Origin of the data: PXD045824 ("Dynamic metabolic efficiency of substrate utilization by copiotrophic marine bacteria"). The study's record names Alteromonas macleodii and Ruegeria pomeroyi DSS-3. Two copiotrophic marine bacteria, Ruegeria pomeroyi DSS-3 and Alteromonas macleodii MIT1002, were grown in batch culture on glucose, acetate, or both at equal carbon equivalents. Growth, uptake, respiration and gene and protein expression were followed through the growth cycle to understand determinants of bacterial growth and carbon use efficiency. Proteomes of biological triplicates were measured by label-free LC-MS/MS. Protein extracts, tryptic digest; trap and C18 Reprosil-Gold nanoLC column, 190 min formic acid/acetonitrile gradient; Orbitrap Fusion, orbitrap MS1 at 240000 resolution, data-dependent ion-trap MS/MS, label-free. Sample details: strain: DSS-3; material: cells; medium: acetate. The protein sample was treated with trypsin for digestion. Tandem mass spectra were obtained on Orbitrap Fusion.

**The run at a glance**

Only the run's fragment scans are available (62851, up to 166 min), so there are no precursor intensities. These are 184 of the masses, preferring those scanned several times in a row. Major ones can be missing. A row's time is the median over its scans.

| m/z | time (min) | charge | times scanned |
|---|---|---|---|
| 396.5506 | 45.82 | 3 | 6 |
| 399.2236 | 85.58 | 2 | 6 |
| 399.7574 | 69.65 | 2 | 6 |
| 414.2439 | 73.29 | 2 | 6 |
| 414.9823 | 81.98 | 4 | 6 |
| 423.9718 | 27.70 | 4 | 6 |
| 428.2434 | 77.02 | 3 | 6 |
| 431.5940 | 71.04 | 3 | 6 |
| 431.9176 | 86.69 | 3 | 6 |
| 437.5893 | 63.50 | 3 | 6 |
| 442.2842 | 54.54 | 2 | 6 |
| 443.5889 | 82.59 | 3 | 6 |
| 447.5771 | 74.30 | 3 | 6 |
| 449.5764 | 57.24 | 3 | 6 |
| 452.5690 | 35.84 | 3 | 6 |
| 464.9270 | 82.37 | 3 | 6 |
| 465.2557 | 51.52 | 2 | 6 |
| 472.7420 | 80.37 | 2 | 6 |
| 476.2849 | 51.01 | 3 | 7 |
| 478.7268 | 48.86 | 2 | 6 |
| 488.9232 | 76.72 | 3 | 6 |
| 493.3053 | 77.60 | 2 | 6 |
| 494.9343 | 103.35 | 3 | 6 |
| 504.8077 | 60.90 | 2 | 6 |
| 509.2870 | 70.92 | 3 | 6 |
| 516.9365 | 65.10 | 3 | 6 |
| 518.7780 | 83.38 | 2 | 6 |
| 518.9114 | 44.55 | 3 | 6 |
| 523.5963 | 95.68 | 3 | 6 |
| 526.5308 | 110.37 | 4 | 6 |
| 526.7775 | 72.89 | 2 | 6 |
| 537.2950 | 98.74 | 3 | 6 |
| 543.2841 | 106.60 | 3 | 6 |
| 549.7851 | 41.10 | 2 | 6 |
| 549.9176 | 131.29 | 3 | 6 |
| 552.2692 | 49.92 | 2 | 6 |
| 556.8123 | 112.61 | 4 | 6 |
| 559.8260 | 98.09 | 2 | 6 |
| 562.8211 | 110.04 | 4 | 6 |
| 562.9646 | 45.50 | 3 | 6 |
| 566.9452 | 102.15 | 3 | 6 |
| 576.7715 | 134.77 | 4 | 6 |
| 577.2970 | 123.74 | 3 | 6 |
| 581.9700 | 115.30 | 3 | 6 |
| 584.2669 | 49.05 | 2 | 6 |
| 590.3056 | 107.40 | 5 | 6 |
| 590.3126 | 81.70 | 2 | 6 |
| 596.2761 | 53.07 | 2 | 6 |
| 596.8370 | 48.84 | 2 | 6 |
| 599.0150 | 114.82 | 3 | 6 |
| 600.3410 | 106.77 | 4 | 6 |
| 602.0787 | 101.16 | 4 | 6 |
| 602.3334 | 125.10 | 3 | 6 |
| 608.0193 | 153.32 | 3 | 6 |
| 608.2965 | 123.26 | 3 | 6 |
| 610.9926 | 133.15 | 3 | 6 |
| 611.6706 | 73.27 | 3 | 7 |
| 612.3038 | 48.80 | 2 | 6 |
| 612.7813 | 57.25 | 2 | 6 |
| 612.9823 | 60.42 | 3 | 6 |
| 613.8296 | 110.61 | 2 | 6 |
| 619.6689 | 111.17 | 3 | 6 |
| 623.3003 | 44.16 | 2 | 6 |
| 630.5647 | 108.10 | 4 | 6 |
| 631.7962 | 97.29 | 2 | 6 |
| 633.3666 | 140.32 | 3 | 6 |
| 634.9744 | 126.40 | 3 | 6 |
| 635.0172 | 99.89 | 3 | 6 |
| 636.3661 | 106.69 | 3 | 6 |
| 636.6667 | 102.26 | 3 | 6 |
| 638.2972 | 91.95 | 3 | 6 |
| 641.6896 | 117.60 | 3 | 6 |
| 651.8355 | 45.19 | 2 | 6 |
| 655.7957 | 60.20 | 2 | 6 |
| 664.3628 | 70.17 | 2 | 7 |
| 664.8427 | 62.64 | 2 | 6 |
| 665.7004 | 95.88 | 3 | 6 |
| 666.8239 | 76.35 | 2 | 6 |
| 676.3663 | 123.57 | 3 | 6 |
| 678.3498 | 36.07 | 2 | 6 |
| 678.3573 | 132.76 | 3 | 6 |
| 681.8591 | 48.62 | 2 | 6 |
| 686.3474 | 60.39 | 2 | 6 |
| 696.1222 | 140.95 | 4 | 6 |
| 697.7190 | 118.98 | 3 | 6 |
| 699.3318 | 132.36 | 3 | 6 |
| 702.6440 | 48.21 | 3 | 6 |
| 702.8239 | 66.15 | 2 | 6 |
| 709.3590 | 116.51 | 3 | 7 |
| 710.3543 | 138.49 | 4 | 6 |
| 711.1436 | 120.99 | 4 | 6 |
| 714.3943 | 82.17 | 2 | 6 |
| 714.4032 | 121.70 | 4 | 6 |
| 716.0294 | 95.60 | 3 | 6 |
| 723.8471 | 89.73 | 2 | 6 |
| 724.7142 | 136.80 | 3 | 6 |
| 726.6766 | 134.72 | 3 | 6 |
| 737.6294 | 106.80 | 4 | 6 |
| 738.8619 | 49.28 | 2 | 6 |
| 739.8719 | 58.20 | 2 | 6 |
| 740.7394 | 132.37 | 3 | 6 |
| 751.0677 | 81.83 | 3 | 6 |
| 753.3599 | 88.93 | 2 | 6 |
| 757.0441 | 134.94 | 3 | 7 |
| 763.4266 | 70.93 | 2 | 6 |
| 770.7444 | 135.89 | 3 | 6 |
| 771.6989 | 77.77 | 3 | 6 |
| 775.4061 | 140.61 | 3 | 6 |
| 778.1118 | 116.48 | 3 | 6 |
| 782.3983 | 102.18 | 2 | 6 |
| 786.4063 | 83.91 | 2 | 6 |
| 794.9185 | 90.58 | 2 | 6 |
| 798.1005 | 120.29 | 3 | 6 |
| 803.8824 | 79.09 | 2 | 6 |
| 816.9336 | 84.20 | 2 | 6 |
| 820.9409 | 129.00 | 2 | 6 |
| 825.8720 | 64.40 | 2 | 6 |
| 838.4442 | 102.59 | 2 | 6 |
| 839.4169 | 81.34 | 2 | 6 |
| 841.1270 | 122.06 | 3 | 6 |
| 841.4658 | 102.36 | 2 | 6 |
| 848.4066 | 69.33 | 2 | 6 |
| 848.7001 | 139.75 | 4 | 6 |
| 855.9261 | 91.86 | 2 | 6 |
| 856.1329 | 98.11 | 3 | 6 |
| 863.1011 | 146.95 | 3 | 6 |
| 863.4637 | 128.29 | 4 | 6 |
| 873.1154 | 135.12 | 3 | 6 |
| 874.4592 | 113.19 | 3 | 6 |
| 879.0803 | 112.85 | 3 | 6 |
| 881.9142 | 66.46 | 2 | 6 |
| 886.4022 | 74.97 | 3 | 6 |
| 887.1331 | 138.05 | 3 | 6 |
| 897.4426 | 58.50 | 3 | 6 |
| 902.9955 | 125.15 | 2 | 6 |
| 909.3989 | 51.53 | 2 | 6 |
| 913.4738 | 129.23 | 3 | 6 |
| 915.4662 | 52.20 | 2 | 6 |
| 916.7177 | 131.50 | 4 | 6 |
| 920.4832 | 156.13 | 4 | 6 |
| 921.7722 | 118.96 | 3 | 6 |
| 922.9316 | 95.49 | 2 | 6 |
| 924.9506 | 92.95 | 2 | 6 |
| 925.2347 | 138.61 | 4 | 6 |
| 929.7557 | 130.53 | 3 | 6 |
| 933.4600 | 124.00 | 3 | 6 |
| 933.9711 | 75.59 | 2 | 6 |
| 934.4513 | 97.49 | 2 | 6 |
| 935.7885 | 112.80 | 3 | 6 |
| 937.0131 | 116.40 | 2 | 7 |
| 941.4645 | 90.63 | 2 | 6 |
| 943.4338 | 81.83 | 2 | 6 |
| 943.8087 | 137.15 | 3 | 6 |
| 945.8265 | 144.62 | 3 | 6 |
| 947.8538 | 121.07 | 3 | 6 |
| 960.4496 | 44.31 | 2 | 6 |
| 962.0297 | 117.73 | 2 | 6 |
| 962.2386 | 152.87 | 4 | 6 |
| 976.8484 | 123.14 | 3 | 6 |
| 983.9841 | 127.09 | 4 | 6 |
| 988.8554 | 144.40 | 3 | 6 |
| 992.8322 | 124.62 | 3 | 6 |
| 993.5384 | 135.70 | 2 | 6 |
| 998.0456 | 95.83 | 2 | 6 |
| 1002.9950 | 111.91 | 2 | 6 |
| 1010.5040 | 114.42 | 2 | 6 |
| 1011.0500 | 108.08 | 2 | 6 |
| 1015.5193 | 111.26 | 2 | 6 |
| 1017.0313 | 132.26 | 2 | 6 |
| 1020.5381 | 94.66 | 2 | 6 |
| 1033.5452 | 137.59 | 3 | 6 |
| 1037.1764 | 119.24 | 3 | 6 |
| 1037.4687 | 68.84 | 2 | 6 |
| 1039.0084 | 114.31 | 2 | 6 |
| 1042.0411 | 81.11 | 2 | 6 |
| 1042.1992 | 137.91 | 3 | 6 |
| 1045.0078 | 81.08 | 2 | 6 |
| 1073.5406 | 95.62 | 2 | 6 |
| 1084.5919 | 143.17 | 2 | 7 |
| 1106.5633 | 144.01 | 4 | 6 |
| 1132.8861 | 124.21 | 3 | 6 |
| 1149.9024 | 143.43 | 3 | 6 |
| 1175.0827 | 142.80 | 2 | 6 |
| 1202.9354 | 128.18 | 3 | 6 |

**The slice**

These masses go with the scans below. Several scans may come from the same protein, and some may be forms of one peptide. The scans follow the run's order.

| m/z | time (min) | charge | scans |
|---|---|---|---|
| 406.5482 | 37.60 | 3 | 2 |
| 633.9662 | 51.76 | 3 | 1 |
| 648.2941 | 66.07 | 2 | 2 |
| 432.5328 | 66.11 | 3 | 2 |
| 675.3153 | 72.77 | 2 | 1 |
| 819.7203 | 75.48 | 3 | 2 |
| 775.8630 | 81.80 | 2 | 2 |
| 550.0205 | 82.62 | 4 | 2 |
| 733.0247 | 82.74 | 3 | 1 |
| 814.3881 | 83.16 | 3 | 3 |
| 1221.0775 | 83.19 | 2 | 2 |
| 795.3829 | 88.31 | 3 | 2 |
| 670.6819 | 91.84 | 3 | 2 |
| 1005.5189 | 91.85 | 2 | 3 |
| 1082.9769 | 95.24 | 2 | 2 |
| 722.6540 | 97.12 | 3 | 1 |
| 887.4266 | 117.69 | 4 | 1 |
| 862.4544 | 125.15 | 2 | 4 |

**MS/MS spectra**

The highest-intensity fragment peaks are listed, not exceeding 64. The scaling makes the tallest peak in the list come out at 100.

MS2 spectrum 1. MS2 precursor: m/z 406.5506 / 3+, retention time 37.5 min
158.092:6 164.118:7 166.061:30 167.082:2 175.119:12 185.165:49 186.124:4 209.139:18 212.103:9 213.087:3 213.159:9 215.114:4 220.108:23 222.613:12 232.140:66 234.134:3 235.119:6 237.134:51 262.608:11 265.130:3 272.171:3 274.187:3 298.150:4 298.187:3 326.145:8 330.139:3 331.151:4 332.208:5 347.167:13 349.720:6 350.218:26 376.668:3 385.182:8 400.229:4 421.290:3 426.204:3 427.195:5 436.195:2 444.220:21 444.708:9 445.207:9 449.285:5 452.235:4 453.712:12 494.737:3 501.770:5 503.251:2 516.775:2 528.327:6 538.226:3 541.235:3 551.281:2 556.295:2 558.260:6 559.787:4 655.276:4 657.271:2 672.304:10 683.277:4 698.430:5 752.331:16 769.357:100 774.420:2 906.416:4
Peak identities:
175.119: y1 +R
232.140: y2 +G
347.167: y3 +D
444.220: y4 +P
222.613: y4++
558.260: y5 +N
672.304: y6 +N
769.357: y7 +P
385.182: y7++
906.416: y8 +H
453.712: y8++
503.251: y9++ +V
559.787: y10++ +I
213.159: b2 +VI
449.285: b4 +VH
774.420: b7 +PNN
158.092: y1-NH3
215.114: y2-NH3
330.139: y3-NH3
426.204: y4-H2O
427.195: y4-NH3
541.235: y5-NH3
655.276: y6-NH3
752.331: y7-NH3
376.668: y7-NH3++
444.708: y8-H2O++
494.737: y9-NH3++
528.327: b5-H2O
185.165: a2
421.290: a4
209.139: internal-VH-CO
212.103: internal-PN
213.087: internal-PD
235.119: internal-HP
237.134: internal-VH
326.145: internal-PNN
350.218: internal-IVH
538.226: internal-PNNPD
445.207: y8-H2O++ M+1
Candidate: VIVHPNNPDGR
Conf.: confident

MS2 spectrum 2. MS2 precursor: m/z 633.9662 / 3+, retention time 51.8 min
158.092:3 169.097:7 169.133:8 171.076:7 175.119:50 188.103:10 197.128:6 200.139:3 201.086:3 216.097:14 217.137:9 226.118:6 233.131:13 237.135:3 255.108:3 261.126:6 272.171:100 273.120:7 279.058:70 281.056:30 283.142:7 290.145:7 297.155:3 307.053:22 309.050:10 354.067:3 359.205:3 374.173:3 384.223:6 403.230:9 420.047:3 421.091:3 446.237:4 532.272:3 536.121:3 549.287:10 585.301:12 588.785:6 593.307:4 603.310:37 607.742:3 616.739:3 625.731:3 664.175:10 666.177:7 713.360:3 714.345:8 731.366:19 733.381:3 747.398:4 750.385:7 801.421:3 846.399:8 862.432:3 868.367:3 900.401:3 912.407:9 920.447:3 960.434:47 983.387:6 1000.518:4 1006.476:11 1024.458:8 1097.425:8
Peak identities:
175.119: y1 +R
272.171: y2 +P
585.301: y5 +PTD
912.407: y8 +PDD
216.097: b2 +NT
273.120: b3 +G
158.092: y1-NH3
255.108: b3-H2O
188.103: a2
283.142: internal-ANP
384.223: internal-PSAK
Candidate: NTGFANPSAKPDDPTDPR
Conf.: leaning
Other contenders: M(ox)ADYVTELSAAQAEVER as its M+1 isotope, doubtful

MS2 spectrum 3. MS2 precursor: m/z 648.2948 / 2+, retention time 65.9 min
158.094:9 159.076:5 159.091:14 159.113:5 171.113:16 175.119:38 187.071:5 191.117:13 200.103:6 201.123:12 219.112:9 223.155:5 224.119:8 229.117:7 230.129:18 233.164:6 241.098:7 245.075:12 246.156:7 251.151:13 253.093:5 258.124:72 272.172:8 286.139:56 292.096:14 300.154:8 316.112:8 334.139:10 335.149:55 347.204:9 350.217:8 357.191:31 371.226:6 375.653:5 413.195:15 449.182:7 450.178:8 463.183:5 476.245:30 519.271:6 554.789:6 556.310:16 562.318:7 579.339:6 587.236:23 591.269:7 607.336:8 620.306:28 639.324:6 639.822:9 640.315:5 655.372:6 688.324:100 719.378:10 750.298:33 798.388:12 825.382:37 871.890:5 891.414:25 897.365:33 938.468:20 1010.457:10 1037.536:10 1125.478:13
Peak identities:
175.119: y1 +R
335.149: y2 +C(cam)
450.178: y3 +D
587.236: y4 +H
750.298: y5 +Y
375.653: y5++
897.365: y6 +F
449.182: y6++
1010.457: y7 +L
1125.478: y8 +D
171.113: b2 +VA
286.139: b3 +D
158.094: y1-NH3
300.154: internal-ADL
Candidate: VADLFYHDC(cam)R
Conf.: confident
Another precursor seems to contribute: FADEIVPM(ox)QTK, 2+, precursor 647.82. Ions: b2 219.112, b3 334.139, b4 463.183, y5 620.306, y6 719.378

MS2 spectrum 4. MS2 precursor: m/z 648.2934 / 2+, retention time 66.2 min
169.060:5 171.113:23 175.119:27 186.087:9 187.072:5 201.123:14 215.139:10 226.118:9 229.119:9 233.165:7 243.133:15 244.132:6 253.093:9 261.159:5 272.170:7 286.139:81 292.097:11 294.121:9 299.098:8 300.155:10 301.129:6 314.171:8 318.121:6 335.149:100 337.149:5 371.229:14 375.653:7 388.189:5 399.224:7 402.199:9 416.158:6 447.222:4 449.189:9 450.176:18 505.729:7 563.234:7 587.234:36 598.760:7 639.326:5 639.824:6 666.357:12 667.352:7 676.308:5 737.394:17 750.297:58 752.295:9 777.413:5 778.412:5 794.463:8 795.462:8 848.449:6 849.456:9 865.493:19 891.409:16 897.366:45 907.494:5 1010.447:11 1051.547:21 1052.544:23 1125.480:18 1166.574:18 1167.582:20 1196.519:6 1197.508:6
Same precursor as scan 3 and at about the same time. Shared peaks include that scan's y3, y4, y5, y5++, y6, y6++, y7 and y8.
Peak identities:
175.119: y1 +R
335.149: y2 +C(cam)
450.176: y3 +D
587.234: y4 +H
750.297: y5 +Y
375.653: y5++
897.366: y6 +F
449.189: y6++
1010.447: y7 +L
505.729: y7++
1125.480: y8 +D
1196.519: y9 +A
598.760: y9++
171.113: b2 +VA
286.139: b3 +D
399.224: b4 +L
318.121: y2-NH3
371.229: a4
187.072: internal-AD
201.123: internal-DL-CO
229.119: internal-DL
233.165: internal-LF-CO
253.093: internal-HD
261.159: internal-LF
300.155: internal-ADL
301.129: internal-YH
416.158: internal-YHD
447.222: internal-ADLF
Candidate: VADLFYHDC(cam)R
Conf.: confident

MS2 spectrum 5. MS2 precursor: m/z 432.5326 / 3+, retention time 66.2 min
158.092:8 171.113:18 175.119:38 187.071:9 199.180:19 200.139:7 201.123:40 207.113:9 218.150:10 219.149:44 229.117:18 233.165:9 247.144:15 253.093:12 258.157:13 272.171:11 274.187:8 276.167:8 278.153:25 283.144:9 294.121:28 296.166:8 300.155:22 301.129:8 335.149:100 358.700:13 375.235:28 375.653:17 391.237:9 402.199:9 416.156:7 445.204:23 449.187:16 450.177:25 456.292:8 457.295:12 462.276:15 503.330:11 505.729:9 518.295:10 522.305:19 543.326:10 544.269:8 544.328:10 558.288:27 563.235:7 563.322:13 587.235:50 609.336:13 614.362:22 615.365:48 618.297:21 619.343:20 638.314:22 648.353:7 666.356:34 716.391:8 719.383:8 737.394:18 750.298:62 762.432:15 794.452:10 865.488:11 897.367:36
The same neutral mass as scan 3, in a different charge state and at about the same time. Recurring here: that scan's y1, y2, y3, y4, y5, y5++, y6 and y6++.
Peak identities:
175.119: y1 +R
335.149: y2 +C(cam)
450.177: y3 +D
587.235: y4 +H
294.121: y4++
750.298: y5 +Y
375.653: y5++
897.367: y6 +F
449.187: y6++
505.729: y7++ +L
171.113: b2 +VA
158.092: y1-NH3
300.155: internal-ADL
416.156: internal-YHD
Candidate: VADLFYHDC(cam)R
Conf.: confident

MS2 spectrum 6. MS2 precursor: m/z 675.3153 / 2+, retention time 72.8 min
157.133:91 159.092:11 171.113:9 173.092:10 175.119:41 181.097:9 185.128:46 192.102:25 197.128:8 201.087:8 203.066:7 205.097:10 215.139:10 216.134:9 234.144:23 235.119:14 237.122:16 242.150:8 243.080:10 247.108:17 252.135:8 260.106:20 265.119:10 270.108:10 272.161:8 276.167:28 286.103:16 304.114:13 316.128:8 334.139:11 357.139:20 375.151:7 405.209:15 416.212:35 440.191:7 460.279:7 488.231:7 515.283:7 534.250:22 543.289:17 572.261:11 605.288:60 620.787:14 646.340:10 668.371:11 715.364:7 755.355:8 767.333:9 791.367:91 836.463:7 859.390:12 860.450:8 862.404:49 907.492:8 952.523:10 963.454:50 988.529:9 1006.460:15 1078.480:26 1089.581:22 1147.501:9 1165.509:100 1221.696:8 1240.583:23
Peak identities:
175.119: y1 +R
276.167: y2 +T
405.209: y3 +E
534.250: y4 +E
605.288: y5 +A
791.367: y6 +W
862.404: y7 +A
963.454: y8 +T
1078.480: y9 +D
1165.509: y10 +S
185.128: b2 +AL
272.161: b3 +S
488.231: b5 +DT
1147.501: y10-H2O
157.133: a2
173.092: internal-TA
201.087: internal-AE
203.066: internal-SD
286.103: internal-SDT-H2O
304.114: internal-SDT
375.151: internal-SDTA
159.092: Imm-W
Candidate: ALSDTAWAEETR
Conf.: fairly confident

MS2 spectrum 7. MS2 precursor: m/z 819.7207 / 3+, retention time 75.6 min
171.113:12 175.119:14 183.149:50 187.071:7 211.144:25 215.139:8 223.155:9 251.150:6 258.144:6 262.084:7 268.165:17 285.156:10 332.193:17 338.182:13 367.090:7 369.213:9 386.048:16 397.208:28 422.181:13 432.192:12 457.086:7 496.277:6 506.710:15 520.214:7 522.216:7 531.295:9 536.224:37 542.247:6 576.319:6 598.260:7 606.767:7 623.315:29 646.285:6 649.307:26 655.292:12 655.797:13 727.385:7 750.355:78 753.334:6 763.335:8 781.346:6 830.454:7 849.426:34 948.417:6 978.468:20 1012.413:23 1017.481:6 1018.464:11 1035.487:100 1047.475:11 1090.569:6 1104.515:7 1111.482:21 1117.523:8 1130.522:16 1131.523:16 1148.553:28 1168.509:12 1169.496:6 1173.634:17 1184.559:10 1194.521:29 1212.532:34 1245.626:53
Peak identities:
175.119: y1 +R
422.181: y3 +SC(cam)
536.224: y4 +N
649.307: y5 +L
750.355: y6 +T
849.426: y7 +V
978.468: y8 +E
1035.487: y9 +G
1245.626: y11 +PI
623.315: y11++
171.113: b2 +AV
285.156: b3 +N
432.192: b4 +M(ox)
753.334: b7 +PSH
1012.413: b10 +GSD
506.710: b10++
1111.482: b11 +V
1212.532: b12 +T
606.767: b12++
655.292: b13++ +P
1017.481: y9-H2O
1018.464: y9-NH3
1184.559: y22-H2O++
598.260: b6-H2O
948.417: b10-CH4SO
1194.521: b12-H2O
646.285: b13-H2O++
183.149: internal-PI-CO
187.071: internal-GE
211.144: internal-PI
215.139: internal-TL
262.084: internal-NM(ox)
268.165: internal-PIG
369.213: internal-TPIG
397.208: internal-PIGE
496.277: internal-PIGEV
655.797: b13++ M+1
Candidate: AVNM(ox)PSHGSDVTPIGEVTLNSC(cam)R
Conf.: confident

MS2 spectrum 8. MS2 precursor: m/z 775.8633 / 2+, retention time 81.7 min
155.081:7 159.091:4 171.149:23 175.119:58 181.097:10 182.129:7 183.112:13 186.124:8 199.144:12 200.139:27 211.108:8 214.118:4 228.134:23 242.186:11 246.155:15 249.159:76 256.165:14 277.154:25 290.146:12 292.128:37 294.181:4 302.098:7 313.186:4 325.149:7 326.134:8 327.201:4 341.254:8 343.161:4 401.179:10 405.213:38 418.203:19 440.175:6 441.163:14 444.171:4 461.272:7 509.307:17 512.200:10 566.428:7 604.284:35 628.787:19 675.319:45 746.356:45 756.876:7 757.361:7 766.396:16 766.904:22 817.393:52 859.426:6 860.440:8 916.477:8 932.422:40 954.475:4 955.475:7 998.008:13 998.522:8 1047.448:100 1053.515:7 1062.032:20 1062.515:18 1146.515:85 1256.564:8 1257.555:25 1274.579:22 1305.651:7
Peak identities:
175.119: y1 +R
290.146: y2 +D
418.203: y3 +Q
604.284: y4 +W
675.319: y5 +A
746.356: y6 +A
817.393: y7 +A
932.422: y8 +D
1047.448: y9 +D
1146.515: y10 +V
1274.579: y11 +Q
277.154: b2 +LY
405.213: b3 +Q
401.179: y3-NH3
1256.564: y11-H2O
1257.555: y11-NH3
628.787: y11-H2O++
249.159: a2
200.139: internal-QV-CO
214.118: internal-AAA
228.134: internal-QV
292.128: internal-YQ
302.098: internal-DDA
343.161: internal-QVD
159.091: Imm-W
Candidate: LYQVDDAAAWQDR
Conf.: confident

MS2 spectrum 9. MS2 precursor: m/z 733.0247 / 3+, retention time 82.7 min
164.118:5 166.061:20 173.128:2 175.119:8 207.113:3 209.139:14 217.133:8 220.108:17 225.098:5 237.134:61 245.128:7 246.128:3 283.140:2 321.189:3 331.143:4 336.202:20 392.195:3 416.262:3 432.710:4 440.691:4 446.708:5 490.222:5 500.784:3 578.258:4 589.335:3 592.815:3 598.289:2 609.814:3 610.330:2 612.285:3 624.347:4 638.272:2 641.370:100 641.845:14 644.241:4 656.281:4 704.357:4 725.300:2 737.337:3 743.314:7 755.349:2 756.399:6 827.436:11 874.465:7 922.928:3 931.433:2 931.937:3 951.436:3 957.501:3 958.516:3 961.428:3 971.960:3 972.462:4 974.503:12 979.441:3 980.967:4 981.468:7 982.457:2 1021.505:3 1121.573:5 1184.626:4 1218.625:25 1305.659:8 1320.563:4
Peak identities:
175.119: y1 +R
416.262: y4 +GLA
641.370: y6 +PQ
321.189: y6++
756.399: y7 +D
827.436: y8 +A
974.503: y9 +F
1121.573: y10 +F
1218.625: y11 +P
609.814: y11++
1305.659: y12 +S
931.433: y17++
980.967: y18++ +V
237.134: b2 +VH
336.202: b3 +V
755.349: b7
446.708: b8++ +H
979.441: b9 +S
490.222: b9++
612.285: b11++ +PF
624.347: y6-NH3
922.928: y17-NH3++
971.960: y18-H2O++
972.462: y18-NH3++
737.337: b7-H2O
961.428: b9-H2O
209.139: a2
217.133: internal-PF-CO
225.098: internal-SH
245.128: internal-PF
283.140: internal-PQG
392.195: internal-PFF
578.258: internal-PFFAD
931.937: y17++ M+1
981.468: y18++ M+1
Candidate: VHVMNSSHSPFFADPQGLAR
Conf.: confident

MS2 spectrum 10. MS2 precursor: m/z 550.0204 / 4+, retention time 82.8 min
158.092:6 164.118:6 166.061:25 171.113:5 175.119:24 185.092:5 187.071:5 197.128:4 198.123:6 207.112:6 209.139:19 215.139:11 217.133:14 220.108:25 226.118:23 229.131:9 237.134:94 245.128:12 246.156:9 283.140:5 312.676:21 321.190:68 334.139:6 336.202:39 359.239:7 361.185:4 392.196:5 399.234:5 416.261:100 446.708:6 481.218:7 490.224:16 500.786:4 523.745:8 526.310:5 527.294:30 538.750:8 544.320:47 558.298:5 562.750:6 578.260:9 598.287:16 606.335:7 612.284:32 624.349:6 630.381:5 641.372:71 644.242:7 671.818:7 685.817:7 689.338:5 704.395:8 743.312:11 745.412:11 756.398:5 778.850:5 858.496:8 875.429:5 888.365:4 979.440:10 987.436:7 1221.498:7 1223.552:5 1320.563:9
Same neutral mass as scan 9, in a different charge state and at about the same time. Recurring here: that scan's b9, b9++, b11++, y1, y4, y6, y6++ and y7.
Peak identities:
175.119: y1 +R
246.156: y2 +A
359.239: y3 +L
416.261: y4 +G
544.320: y5 +Q
641.372: y6 +P
321.190: y6++
756.398: y7 +D
237.134: b2 +VH
336.202: b3 +V
446.708: b8++
979.440: b9 +S
490.224: b9++
538.750: b10++ +P
1223.552: b11 +F
612.284: b11++
685.817: b12++ +F
778.850: b14++ +AD
158.092: y1-NH3
229.131: y2-NH3
399.234: y4-NH3
527.294: y5-NH3
624.349: y6-NH3
312.676: y6-NH3++
481.218: b9-H2O++
209.139: a2
171.113: internal-GL
185.092: internal-SP
187.071: internal-AD
198.123: internal-PQ-CO
217.133: internal-PF-CO
226.118: internal-PQ
245.128: internal-PF
283.140: internal-PQG
334.139: internal-FAD
392.196: internal-PFF
578.260: internal-PFFAD
Candidate: VHVMNSSHSPFFADPQGLAR
Conf.: confident

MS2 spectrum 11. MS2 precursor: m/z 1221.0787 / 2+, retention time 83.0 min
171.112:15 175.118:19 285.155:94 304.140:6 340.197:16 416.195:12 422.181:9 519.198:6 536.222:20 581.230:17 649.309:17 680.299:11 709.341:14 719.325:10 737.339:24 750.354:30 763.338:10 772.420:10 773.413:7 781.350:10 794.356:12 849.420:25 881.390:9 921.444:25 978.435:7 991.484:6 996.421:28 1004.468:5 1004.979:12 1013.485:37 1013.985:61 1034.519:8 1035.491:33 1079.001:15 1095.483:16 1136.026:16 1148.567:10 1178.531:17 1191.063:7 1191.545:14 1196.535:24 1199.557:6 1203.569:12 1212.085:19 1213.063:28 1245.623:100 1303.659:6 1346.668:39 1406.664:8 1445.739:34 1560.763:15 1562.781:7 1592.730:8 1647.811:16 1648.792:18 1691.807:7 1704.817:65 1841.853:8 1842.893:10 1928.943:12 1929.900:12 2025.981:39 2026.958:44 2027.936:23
Compared with scan 7, the neutral mass is about 16.00 Da lighter. The peaks in common include that scan's y1, y3, y4, y5, y6, y7, y9 and y11. Shifted by that mass: that scan's b4 to 416.195, b7 to 737.339, b10 to 996.421, b11 to 1095.483, b12 to 1196.535.
Peak identities:
175.118: y1 +R
422.181: y3 +SC(cam)
536.222: y4 +N
649.309: y5 +L
750.354: y6 +T
849.420: y7 +V
1035.491: y9 +GE
1148.567: y10 +I
1245.623: y11 +P
1346.668: y12 +T
1445.739: y13 +V
1560.763: y14 +D
1647.811: y15 +S
1704.817: y16 +G
1841.853: y17 +H
921.444: y17++
2025.981: y19 +PS
1013.485: y19++
1079.001: y20++ +M
1136.026: y21++ +N
171.112: b2 +AV
285.155: b3 +N
416.195: b4 +M
737.339: b7 +PSH
794.356: b8 +G
881.390: b9 +S
996.421: b10 +D
1095.483: b11 +V
1196.535: b12 +T
1406.664: b14 +PI
1592.730: b16 +GE
1691.807: b17 +V
519.198: y4-NH3
1004.468: y19-H2O++
1004.979: y19-NH3++
719.325: b7-H2O
1178.531: b12-H2O
709.341: a7
1212.085: parent-H2O++
581.230: internal-PSHGSD
1013.985: y19++ M+1
Candidate: AVNMPSHGSDVTPIGEVTLNSC(cam)R
Conf.: confident

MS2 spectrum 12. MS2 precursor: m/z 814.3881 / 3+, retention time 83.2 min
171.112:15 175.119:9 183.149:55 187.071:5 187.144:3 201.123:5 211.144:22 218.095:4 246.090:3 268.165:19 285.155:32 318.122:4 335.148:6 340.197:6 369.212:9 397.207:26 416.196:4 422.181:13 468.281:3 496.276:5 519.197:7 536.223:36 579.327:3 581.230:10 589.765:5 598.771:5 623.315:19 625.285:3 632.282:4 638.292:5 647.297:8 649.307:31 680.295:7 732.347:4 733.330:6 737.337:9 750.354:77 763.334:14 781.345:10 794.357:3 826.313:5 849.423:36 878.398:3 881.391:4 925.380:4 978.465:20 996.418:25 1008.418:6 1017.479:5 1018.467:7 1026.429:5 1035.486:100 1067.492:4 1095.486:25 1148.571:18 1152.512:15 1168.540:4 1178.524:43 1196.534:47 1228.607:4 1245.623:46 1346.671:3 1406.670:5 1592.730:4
Same neutral mass as scan 11, at another charge and at about the same time. Shared peaks include that scan's y4, y5, y6, y7, y9, y10, y11 and y12.
Peak identities:
175.119: y1 +R
335.148: y2 +C(cam)
422.181: y3 +S
536.223: y4 +N
649.307: y5 +L
750.354: y6 +T
849.423: y7 +V
978.465: y8 +E
1035.486: y9 +G
1148.571: y10 +I
1245.623: y11 +P
623.315: y11++
1346.671: y12 +T
171.112: b2 +AV
285.155: b3 +N
416.196: b4 +M
737.337: b7 +PSH
794.357: b8 +G
881.391: b9 +S
996.418: b10 +D
1095.486: b11 +V
1196.534: b12 +T
598.771: b12++
647.297: b13++ +P
1406.670: b14 +I
732.347: b15++ +G
1592.730: b16 +E
318.122: y2-NH3
519.197: y4-NH3
632.282: y5-NH3
733.330: y6-NH3
1017.479: y9-H2O
1018.467: y9-NH3
1228.607: y11-NH3
1178.524: b12-H2O
589.765: b12-H2O++
638.292: b13-H2O++
1067.492: a11
1168.540: a12
183.149: internal-PI-CO
187.071: internal-GE
201.123: internal-VT
211.144: internal-PI
218.095: internal-NM-CO
246.090: internal-NM
268.165: internal-PIG
369.212: internal-TPIG
397.207: internal-PIGE
496.276: internal-PIGEV
581.230: internal-PSHGSD
Candidate: AVNMPSHGSDVTPIGEVTLNSC(cam)R
Conf.: confident

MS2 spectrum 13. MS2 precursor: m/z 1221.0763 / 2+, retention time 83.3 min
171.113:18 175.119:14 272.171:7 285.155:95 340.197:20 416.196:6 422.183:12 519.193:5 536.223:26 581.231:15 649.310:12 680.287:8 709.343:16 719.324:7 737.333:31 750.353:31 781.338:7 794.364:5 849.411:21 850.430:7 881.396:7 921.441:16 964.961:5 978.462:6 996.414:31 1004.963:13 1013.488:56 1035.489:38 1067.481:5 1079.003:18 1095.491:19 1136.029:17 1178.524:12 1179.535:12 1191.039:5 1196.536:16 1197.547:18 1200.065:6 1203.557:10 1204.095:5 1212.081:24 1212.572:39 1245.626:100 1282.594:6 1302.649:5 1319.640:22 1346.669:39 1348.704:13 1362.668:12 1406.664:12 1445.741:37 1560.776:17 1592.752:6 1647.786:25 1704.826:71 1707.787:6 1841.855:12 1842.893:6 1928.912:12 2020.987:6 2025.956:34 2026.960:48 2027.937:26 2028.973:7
Same neutral mass as scan 12, in a different charge state and at about the same time. The peaks in common include that scan's y4, y5, y6, y7, y8, y9, y11 and y12.
Peak identities:
175.119: y1 +R
422.183: y3 +SC(cam)
536.223: y4 +N
649.310: y5 +L
750.353: y6 +T
849.411: y7 +V
978.462: y8 +E
1035.489: y9 +G
1245.626: y11 +PI
1346.669: y12 +T
1445.741: y13 +V
1560.776: y14 +D
1647.786: y15 +S
1704.826: y16 +G
1841.855: y17 +H
921.441: y17++
1928.912: y18 +S
964.961: y18++
2025.956: y19 +P
1013.488: y19++
1079.003: y20++ +M
1136.029: y21++ +N
171.113: b2 +AV
285.155: b3 +N
416.196: b4 +M
737.333: b7 +PSH
794.364: b8 +G
881.396: b9 +S
996.414: b10 +D
1095.491: b11 +V
1196.536: b12 +T
1406.664: b14 +PI
1592.752: b16 +GE
519.193: y4-NH3
1004.963: y19-NH3++
719.324: b7-H2O
1178.524: b12-H2O
709.343: a7
1212.081: parent-H2O++
1212.572: parent-NH3++
581.231: internal-PSHGSD
1179.535: b12-H2O M+1
1197.547: b12 M+1
2026.960: y19 M+1
Candidate: AVNMPSHGSDVTPIGEVTLNSC(cam)R
Conf.: confident

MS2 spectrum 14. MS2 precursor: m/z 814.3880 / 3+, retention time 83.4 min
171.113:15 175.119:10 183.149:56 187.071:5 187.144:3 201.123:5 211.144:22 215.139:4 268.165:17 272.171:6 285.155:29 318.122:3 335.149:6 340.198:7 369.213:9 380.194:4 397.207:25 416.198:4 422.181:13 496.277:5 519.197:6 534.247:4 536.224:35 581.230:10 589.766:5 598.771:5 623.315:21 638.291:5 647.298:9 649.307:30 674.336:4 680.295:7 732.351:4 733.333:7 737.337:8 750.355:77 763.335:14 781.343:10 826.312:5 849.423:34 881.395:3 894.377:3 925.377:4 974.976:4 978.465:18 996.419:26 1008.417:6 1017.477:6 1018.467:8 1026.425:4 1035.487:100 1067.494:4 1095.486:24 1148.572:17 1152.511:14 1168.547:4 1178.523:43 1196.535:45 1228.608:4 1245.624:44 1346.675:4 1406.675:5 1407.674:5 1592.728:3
Same precursor as scan 12 and at about the same time. The peaks in common include scan 12's y6, y7, y8, y9, y10, y11, y11++ and y12.
Peak identities:
175.119: y1 +R
335.149: y2 +C(cam)
422.181: y3 +S
536.224: y4 +N
649.307: y5 +L
750.355: y6 +T
849.423: y7 +V
978.465: y8 +E
1035.487: y9 +G
1148.572: y10 +I
1245.624: y11 +P
623.315: y11++
1346.675: y12 +T
171.113: b2 +AV
285.155: b3 +N
416.198: b4 +M
737.337: b7 +PSH
881.395: b9 +GS
996.419: b10 +D
1095.486: b11 +V
1196.535: b12 +T
598.771: b12++
647.298: b13++ +P
1406.675: b14 +I
732.351: b15++ +G
1592.728: b16 +E
318.122: y2-NH3
519.197: y4-NH3
733.333: y6-NH3
1017.477: y9-H2O
1018.467: y9-NH3
1228.608: y11-NH3
1178.523: b12-H2O
589.766: b12-H2O++
638.291: b13-H2O++
1067.494: a11
1168.547: a12
183.149: internal-PI-CO
187.071: internal-GE
187.144: internal-TL-CO
201.123: internal-VT
211.144: internal-PI
215.139: internal-TL
268.165: internal-PIG
369.213: internal-TPIG
397.207: internal-PIGE
496.277: internal-PIGEV
581.230: internal-PSHGSD
1407.674: b14 M+1
Candidate: AVNMPSHGSDVTPIGEVTLNSC(cam)R
Conf.: confident

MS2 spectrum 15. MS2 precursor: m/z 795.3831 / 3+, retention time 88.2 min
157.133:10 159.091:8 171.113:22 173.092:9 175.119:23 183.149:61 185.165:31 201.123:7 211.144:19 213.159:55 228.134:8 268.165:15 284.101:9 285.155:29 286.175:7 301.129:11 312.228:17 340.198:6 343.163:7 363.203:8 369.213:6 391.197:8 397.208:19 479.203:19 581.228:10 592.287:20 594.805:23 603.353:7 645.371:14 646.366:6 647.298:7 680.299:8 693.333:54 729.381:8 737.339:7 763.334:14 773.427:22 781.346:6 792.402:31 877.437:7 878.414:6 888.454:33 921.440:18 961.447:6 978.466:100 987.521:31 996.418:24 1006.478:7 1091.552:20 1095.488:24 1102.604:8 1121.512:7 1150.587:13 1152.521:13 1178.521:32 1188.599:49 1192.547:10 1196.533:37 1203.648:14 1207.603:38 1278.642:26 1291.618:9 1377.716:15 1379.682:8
Compared with scan 13, this peptide measures about 57.01 Da lighter. Shared peaks include that scan's b2, b3, b7, b10, b11, b12 and y1. Moved by the same mass: scan 13's y4 to 479.203, y5 to 592.287, y6 to 693.333, y7 to 792.402, y8 to 921.440.
Peak identities:
175.119: y1 +R
479.203: y4 +NSC
592.287: y5 +L
693.333: y6 +T
792.402: y7 +V
921.440: y8 +E
978.466: y9 +G
1091.552: y10 +I
1188.599: y11 +P
594.805: y11++
171.113: b2 +AV
285.155: b3 +N
737.339: b7
996.418: b10 +GSD
1095.488: b11 +V
1196.533: b12 +T
647.298: b13++ +P
961.447: y9-NH3
1178.521: b12-H2O
183.149: internal-PI-CO
201.123: internal-VT
211.144: internal-PI
228.134: internal-LN
268.165: internal-PIG
369.213: internal-TPIG
397.208: internal-PIGE
581.228: internal-PSHGSD
Candidate: AVNMPSHGSDVTPIGEVTLNSCR
Conf.: confident

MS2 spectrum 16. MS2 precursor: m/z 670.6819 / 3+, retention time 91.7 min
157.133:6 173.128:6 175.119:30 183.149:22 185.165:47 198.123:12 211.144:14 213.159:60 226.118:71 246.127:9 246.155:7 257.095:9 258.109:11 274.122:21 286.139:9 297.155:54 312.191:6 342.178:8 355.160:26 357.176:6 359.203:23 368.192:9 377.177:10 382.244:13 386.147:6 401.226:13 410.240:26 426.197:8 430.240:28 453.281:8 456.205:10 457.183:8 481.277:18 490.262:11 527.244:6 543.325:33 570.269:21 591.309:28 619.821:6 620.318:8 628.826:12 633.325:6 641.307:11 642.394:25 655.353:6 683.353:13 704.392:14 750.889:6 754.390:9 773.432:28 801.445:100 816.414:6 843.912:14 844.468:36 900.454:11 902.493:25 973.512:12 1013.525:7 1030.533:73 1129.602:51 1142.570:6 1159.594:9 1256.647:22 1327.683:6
Peak identities:
175.119: y1 +R
377.177: y3 +SD
490.262: y4 +L
591.309: y5 +T
704.392: y6 +L
801.445: y7 +P
401.226: y7++
902.493: y8 +T
1159.594: y10 +QE
1256.647: y11 +P
628.826: y11++
1327.683: y12 +A
274.122: b2 +LC(cam)
570.269: b5 +PQA
683.353: b6 +I
754.390: b7 +A
1013.525: y9-H2O
1142.570: y10-NH3
619.821: y11-H2O++
620.318: y11-NH3++
246.127: a2
297.155: internal-PQA
312.191: internal-TPL
355.160: internal-PQE
386.147: internal-C(cam)PQ
410.240: internal-PQAI
426.197: internal-APQE
456.205: internal-PQET
457.183: internal-C(cam)PQA
481.277: internal-PQAIA
Candidate: LC(cam)PQAIAPQETPLTLSDR
Conf.: confident
Another precursor seems to contribute: VLVGEAMVLAPSR, 2+, precursor 671.38. Ions: b2 213.159, y3 359.203, y4 430.240, y5 543.325, y6 642.394, y7 773.432, y8 844.468, y9 973.512, y10 1030.533, y11 1129.602

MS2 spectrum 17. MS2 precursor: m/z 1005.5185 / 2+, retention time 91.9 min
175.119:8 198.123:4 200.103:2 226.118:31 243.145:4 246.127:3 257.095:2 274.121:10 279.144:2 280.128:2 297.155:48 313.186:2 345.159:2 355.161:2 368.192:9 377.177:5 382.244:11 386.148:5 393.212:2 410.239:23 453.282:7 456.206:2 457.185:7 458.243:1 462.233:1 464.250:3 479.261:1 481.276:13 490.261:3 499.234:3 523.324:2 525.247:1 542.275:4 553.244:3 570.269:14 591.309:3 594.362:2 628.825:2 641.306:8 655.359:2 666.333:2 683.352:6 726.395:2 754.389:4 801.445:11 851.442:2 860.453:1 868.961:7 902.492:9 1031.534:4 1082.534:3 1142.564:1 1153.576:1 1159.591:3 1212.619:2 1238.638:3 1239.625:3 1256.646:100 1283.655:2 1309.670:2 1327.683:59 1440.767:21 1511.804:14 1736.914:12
Same neutral mass as scan 16, at another charge and at about the same time. Shared peaks include scan 16's y4, y5, y7, y8, y10, y11, y11++ and y12.
Peak identities:
175.119: y1 +R
377.177: y3 +SD
490.261: y4 +L
591.309: y5 +T
801.445: y7 +PL
902.492: y8 +T
1031.534: y9 +E
1159.591: y10 +Q
1256.646: y11 +P
628.825: y11++
1327.683: y12 +A
1440.767: y13 +I
1511.804: y14 +A
1736.914: y16 +PQ
868.961: y16++
274.121: b2 +LC(cam)
499.234: b4 +PQ
570.269: b5 +A
683.352: b6 +I
754.389: b7 +A
851.442: b8 +P
1142.564: y10-NH3
1238.638: y11-H2O
1239.625: y11-NH3
1309.670: y12-H2O
860.453: y16-NH3++
553.244: b5-NH3
666.333: b6-NH3
246.127: a2
542.275: a5
655.359: a6
726.395: a7
198.123: internal-PQ-CO
200.103: internal-QA
226.118: internal-PQ
297.155: internal-PQA
313.186: internal-QAI
355.161: internal-PQE
386.148: internal-C(cam)PQ
410.239: internal-PQAI
456.206: internal-PQET
457.185: internal-C(cam)PQA
481.276: internal-PQAIA
Candidate: LC(cam)PQAIAPQETPLTLSDR
Conf.: confident

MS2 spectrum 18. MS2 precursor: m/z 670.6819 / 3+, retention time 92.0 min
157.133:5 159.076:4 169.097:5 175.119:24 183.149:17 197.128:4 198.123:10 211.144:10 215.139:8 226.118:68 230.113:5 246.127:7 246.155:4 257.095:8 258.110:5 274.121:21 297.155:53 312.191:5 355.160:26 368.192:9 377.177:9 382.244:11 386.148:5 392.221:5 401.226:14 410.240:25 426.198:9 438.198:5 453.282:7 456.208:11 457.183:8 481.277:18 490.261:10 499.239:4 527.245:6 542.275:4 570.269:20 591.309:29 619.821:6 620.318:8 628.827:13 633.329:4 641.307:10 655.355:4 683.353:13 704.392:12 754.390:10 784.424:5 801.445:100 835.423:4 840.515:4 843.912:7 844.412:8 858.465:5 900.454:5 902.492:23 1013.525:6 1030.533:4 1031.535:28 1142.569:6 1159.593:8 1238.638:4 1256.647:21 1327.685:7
The same precursor as scan 16 and at about the same time. Shared peaks include that scan's y6, y7, y7++, y8, y10, y11, y11++ and y12.
Peak identities:
175.119: y1 +R
377.177: y3 +SD
490.261: y4 +L
591.309: y5 +T
704.392: y6 +L
801.445: y7 +P
401.226: y7++
902.492: y8 +T
1031.535: y9 +E
1159.593: y10 +Q
1256.647: y11 +P
628.827: y11++
1327.685: y12 +A
274.121: b2 +LC(cam)
570.269: b5 +PQA
683.353: b6 +I
754.390: b7 +A
784.424: y7-NH3
392.221: y7-H2O++
1013.525: y9-H2O
1142.569: y10-NH3
1238.638: y11-H2O
619.821: y11-H2O++
620.318: y11-NH3++
246.127: a2
542.275: a5
655.355: a6
169.097: internal-AP
183.149: internal-PL-CO
197.128: internal-LT-H2O
198.123: internal-PQ-CO
211.144: internal-PL
215.139: internal-LT
226.118: internal-PQ
230.113: internal-QE-CO
258.110: internal-QE
297.155: internal-PQA
312.191: internal-TPL
355.160: internal-PQE
386.148: internal-C(cam)PQ
410.240: internal-PQAI
426.198: internal-APQE
456.208: internal-PQET
457.183: internal-C(cam)PQA
481.277: internal-PQAIA
Candidate: LC(cam)PQAIAPQETPLTLSDR
Conf.: confident

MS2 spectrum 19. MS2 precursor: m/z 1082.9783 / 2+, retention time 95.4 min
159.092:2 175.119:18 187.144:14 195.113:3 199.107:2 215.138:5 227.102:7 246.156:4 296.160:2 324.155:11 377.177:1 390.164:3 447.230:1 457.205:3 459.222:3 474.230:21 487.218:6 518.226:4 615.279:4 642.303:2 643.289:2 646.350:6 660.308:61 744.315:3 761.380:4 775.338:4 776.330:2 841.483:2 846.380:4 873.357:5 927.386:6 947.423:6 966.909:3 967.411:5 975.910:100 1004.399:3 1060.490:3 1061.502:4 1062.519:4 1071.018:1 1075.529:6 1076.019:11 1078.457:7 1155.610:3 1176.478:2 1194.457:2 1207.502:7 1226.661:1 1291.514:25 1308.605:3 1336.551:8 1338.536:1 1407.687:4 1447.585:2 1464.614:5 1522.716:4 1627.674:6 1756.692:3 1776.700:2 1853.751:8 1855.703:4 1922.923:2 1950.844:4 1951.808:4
Peak identities:
175.119: y1 +R
377.177: y3 +SD
474.230: y4 +P
660.308: y5 +W
775.338: y6 +D
846.380: y7 +A
947.423: y8 +T
1078.457: y9 +M
1207.502: y10 +E
1336.551: y11 +E
1464.614: y12 +Q
1627.674: y13 +Y
1756.692: y14 +E
1853.751: y15 +P
927.386: y15++
1950.844: y16 +P
975.910: y16++
215.138: b2 +TI
457.205: y4-NH3
642.303: y5-H2O
643.289: y5-NH3
1447.585: y12-NH3
966.909: y16-H2O++
967.411: y16-NH3++
187.144: a2
195.113: internal-PP
199.107: internal-PE-CO
227.102: internal-PE
324.155: internal-PPE
390.164: internal-PEY
487.218: internal-PPEY
518.226: internal-PEYQ
615.279: internal-PPEYQ
744.315: internal-PPEYQE
159.092: Imm-W
Candidate: TIPPEYQEEMTADWPSDR
Conf.: confident

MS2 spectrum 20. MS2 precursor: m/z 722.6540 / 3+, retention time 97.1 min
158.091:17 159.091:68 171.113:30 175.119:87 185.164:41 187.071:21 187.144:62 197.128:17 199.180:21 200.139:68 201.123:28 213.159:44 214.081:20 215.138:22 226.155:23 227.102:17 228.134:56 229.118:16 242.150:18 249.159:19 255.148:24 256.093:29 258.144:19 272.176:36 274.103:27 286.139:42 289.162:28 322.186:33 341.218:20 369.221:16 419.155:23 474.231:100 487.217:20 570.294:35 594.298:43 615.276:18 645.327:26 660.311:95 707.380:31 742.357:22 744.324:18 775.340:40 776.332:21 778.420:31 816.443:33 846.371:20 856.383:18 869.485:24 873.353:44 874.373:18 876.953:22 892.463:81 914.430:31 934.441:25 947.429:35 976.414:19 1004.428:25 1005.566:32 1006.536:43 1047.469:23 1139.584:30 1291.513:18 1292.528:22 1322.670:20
Peak identities:
175.119: y1 +R
474.231: y4 +PSD
660.311: y5 +W
775.340: y6 +D
846.371: y7 +A
947.429: y8 +T
215.138: b2 +TI
158.091: y1-NH3
197.128: b2-H2O
187.144: a2
487.217: internal-PPEY
615.276: internal-PPEYQ
744.324: internal-PPEYQE
159.091: Imm-W
Candidate: TIPPEYQEEMTADWPSDR as its M+1 isotope
Conf.: fairly confident

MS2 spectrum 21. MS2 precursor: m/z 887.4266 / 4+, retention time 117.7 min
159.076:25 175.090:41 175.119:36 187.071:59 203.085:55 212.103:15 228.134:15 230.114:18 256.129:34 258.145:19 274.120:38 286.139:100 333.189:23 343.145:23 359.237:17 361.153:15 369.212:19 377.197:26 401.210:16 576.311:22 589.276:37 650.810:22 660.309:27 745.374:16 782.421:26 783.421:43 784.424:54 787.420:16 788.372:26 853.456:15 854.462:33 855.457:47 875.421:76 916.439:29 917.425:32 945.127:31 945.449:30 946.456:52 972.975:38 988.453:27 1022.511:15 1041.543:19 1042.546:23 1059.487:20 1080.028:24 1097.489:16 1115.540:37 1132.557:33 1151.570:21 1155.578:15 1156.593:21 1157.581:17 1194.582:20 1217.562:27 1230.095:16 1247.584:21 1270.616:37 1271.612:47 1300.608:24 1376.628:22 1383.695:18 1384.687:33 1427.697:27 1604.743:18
Peak identities:
175.119: y1 +R
377.197: y3 +AM
589.276: y5 +PD
660.309: y6 +A
788.372: y7 +Q
988.453: y9 +AE
1059.487: y10 +A
1217.562: y12 +SA
1427.697: y14 +PI
187.071: b2 +DA
286.139: b3 +V
159.076: a2
258.145: a3
212.103: internal-SAA-H2O
230.114: internal-SAA
369.212: internal-PISA
Candidate: DAVLGASTPDTLIVGHSWGGYPISAAAEQAPDAMR, carrying a sodium ion in place of a proton (+21.982 Da) at an undetermined site
Conf.: tentative

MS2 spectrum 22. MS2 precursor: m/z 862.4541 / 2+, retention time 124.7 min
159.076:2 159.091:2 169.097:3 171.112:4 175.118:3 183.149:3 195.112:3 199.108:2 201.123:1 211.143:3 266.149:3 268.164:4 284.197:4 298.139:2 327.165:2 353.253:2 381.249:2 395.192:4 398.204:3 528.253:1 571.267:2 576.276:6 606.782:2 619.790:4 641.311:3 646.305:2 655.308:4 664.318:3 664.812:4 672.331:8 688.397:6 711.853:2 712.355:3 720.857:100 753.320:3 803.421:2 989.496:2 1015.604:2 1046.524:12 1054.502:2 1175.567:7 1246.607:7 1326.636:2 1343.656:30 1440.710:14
Peak identities:
688.397: y6
803.421: y7 +D
989.496: y8 +W
1046.524: y9 +G
1175.567: y10 +E
1246.607: y11 +A
1343.656: y12 +P
672.331: y12++
1440.710: y13 +P
720.857: y13++
171.112: b2 +LG
284.197: b3 +L
381.249: b4 +P
1326.636: y12-NH3
711.853: y13-H2O++
353.253: a4
159.076: internal-SA
169.097: internal-PA
183.149: internal-LP-CO
195.112: internal-PP
211.143: internal-LP
266.149: internal-PPA
268.164: internal-GLP
298.139: internal-PAE
395.192: internal-PPAE
159.091: Imm-W
712.355: y13-H2O++ M+1
Candidate: LGLPPAEGWDRLESAL
Conf.: confident

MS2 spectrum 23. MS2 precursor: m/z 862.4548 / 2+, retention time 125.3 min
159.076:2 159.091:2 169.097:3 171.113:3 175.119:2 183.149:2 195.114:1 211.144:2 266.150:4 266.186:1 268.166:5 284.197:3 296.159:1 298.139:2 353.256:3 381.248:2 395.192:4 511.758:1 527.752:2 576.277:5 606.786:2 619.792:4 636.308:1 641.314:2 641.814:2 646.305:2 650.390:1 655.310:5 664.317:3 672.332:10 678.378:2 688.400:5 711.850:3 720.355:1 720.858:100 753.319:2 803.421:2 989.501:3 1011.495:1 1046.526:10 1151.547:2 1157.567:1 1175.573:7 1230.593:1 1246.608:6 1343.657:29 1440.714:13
Same precursor as scan 22. Recurring here: scan 22's y8, y9, y10, y11, y12, y12++, y13 and y13++.
Peak identities:
688.400: y6
803.421: y7 +D
989.501: y8 +W
1046.526: y9 +G
1175.573: y10 +E
1246.608: y11 +A
1343.657: y12 +P
672.332: y12++
1440.714: y13 +P
720.858: y13++
171.113: b2 +LG
284.197: b3 +L
381.248: b4 +P
678.378: b7 +PAE
1157.567: y10-H2O
711.850: y13-H2O++
266.186: b3-H2O
353.256: a4
650.390: a7
159.076: internal-SA
169.097: internal-PA
183.149: internal-LP-CO
195.114: internal-PP
211.144: internal-LP
266.150: internal-PPA
268.166: internal-GLP
298.139: internal-PAE
395.192: internal-PPAE
159.091: Imm-W
Candidate: LGLPPAEGWDRLESAL
Conf.: confident

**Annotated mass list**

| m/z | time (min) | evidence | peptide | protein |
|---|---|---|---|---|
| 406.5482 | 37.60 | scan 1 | VIVHPNNPDGR | cobC |
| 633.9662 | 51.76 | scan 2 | NTGFANPSAKPDDPTDPR (uncertain) | cobC, if the peptide is right |
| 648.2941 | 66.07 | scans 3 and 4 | VADLFYHDC(cam)R | Esterase EstC, putative (Q5LKE8) |
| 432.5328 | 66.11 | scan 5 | VADLFYHDC(cam)R | Esterase EstC, putative (Q5LKE8) |
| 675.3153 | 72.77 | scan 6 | ALSDTAWAEETR | cobC |
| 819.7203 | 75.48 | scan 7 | AVNM(ox)PSHGSDVTPIGEVTLNSC(cam)R | Esterase EstC, putative (Q5LKE8) |
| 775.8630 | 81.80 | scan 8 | LYQVDDAAAWQDR | cobC |
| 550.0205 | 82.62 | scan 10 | VHVMNSSHSPFFADPQGLAR | Esterase EstC, putative (Q5LKE8) |
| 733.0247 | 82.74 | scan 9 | VHVMNSSHSPFFADPQGLAR | Esterase EstC, putative (Q5LKE8) |
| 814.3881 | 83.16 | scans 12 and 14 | AVNMPSHGSDVTPIGEVTLNSC(cam)R | Esterase EstC, putative (Q5LKE8) |
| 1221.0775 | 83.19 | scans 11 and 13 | AVNMPSHGSDVTPIGEVTLNSC(cam)R | Esterase EstC, putative (Q5LKE8) |
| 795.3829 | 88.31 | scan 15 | AVNMPSHGSDVTPIGEVTLNSCR | Esterase EstC, putative (Q5LKE8) |
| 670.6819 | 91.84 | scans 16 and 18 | LC(cam)PQAIAPQETPLTLSDR | Esterase EstC, putative (Q5LKE8) |
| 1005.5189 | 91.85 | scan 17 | LC(cam)PQAIAPQETPLTLSDR | Esterase EstC, putative (Q5LKE8) |
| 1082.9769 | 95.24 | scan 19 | TIPPEYQEEMTADWPSDR | Esterase EstC, putative (Q5LKE8) |
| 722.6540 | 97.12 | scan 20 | TIPPEYQEEMTADWPSDR as its M+1 isotope | Esterase EstC, putative (Q5LKE8) |
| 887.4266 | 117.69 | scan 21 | DAVLGASTPDTLIVGHSWGGYPISAAAEQAPDAMR with a sodium ion in place of a proton (+21.982 Da); the site is not settled (only a guess) | Esterase EstC, putative (Q5LKE8), if the peptide is right |
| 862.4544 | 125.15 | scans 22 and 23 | LGLPPAEGWDRLESAL | cobC |

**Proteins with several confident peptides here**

- Scans 1, 6, 8, 22 and 23: 4 peptides of threonine-phosphate decarboxylase (cobC, Q3V7J2). These scans cover residues 145-155, 241-252, 282-294 and 314-329 of its 329 residues. Scan 2 may belong here too.
- Scans 3, 4, 5, 7, 9, 10, 11, 12, 13, 14, 15, 16, 17, 18, 19 and 20: 5 peptides of Esterase EstC, putative (SPOA0433, Q5LKE8). These scans cover residues 33-55, 138-147, 158-175 and 191-228 of its 237 residues. Scan 21 may belong here too.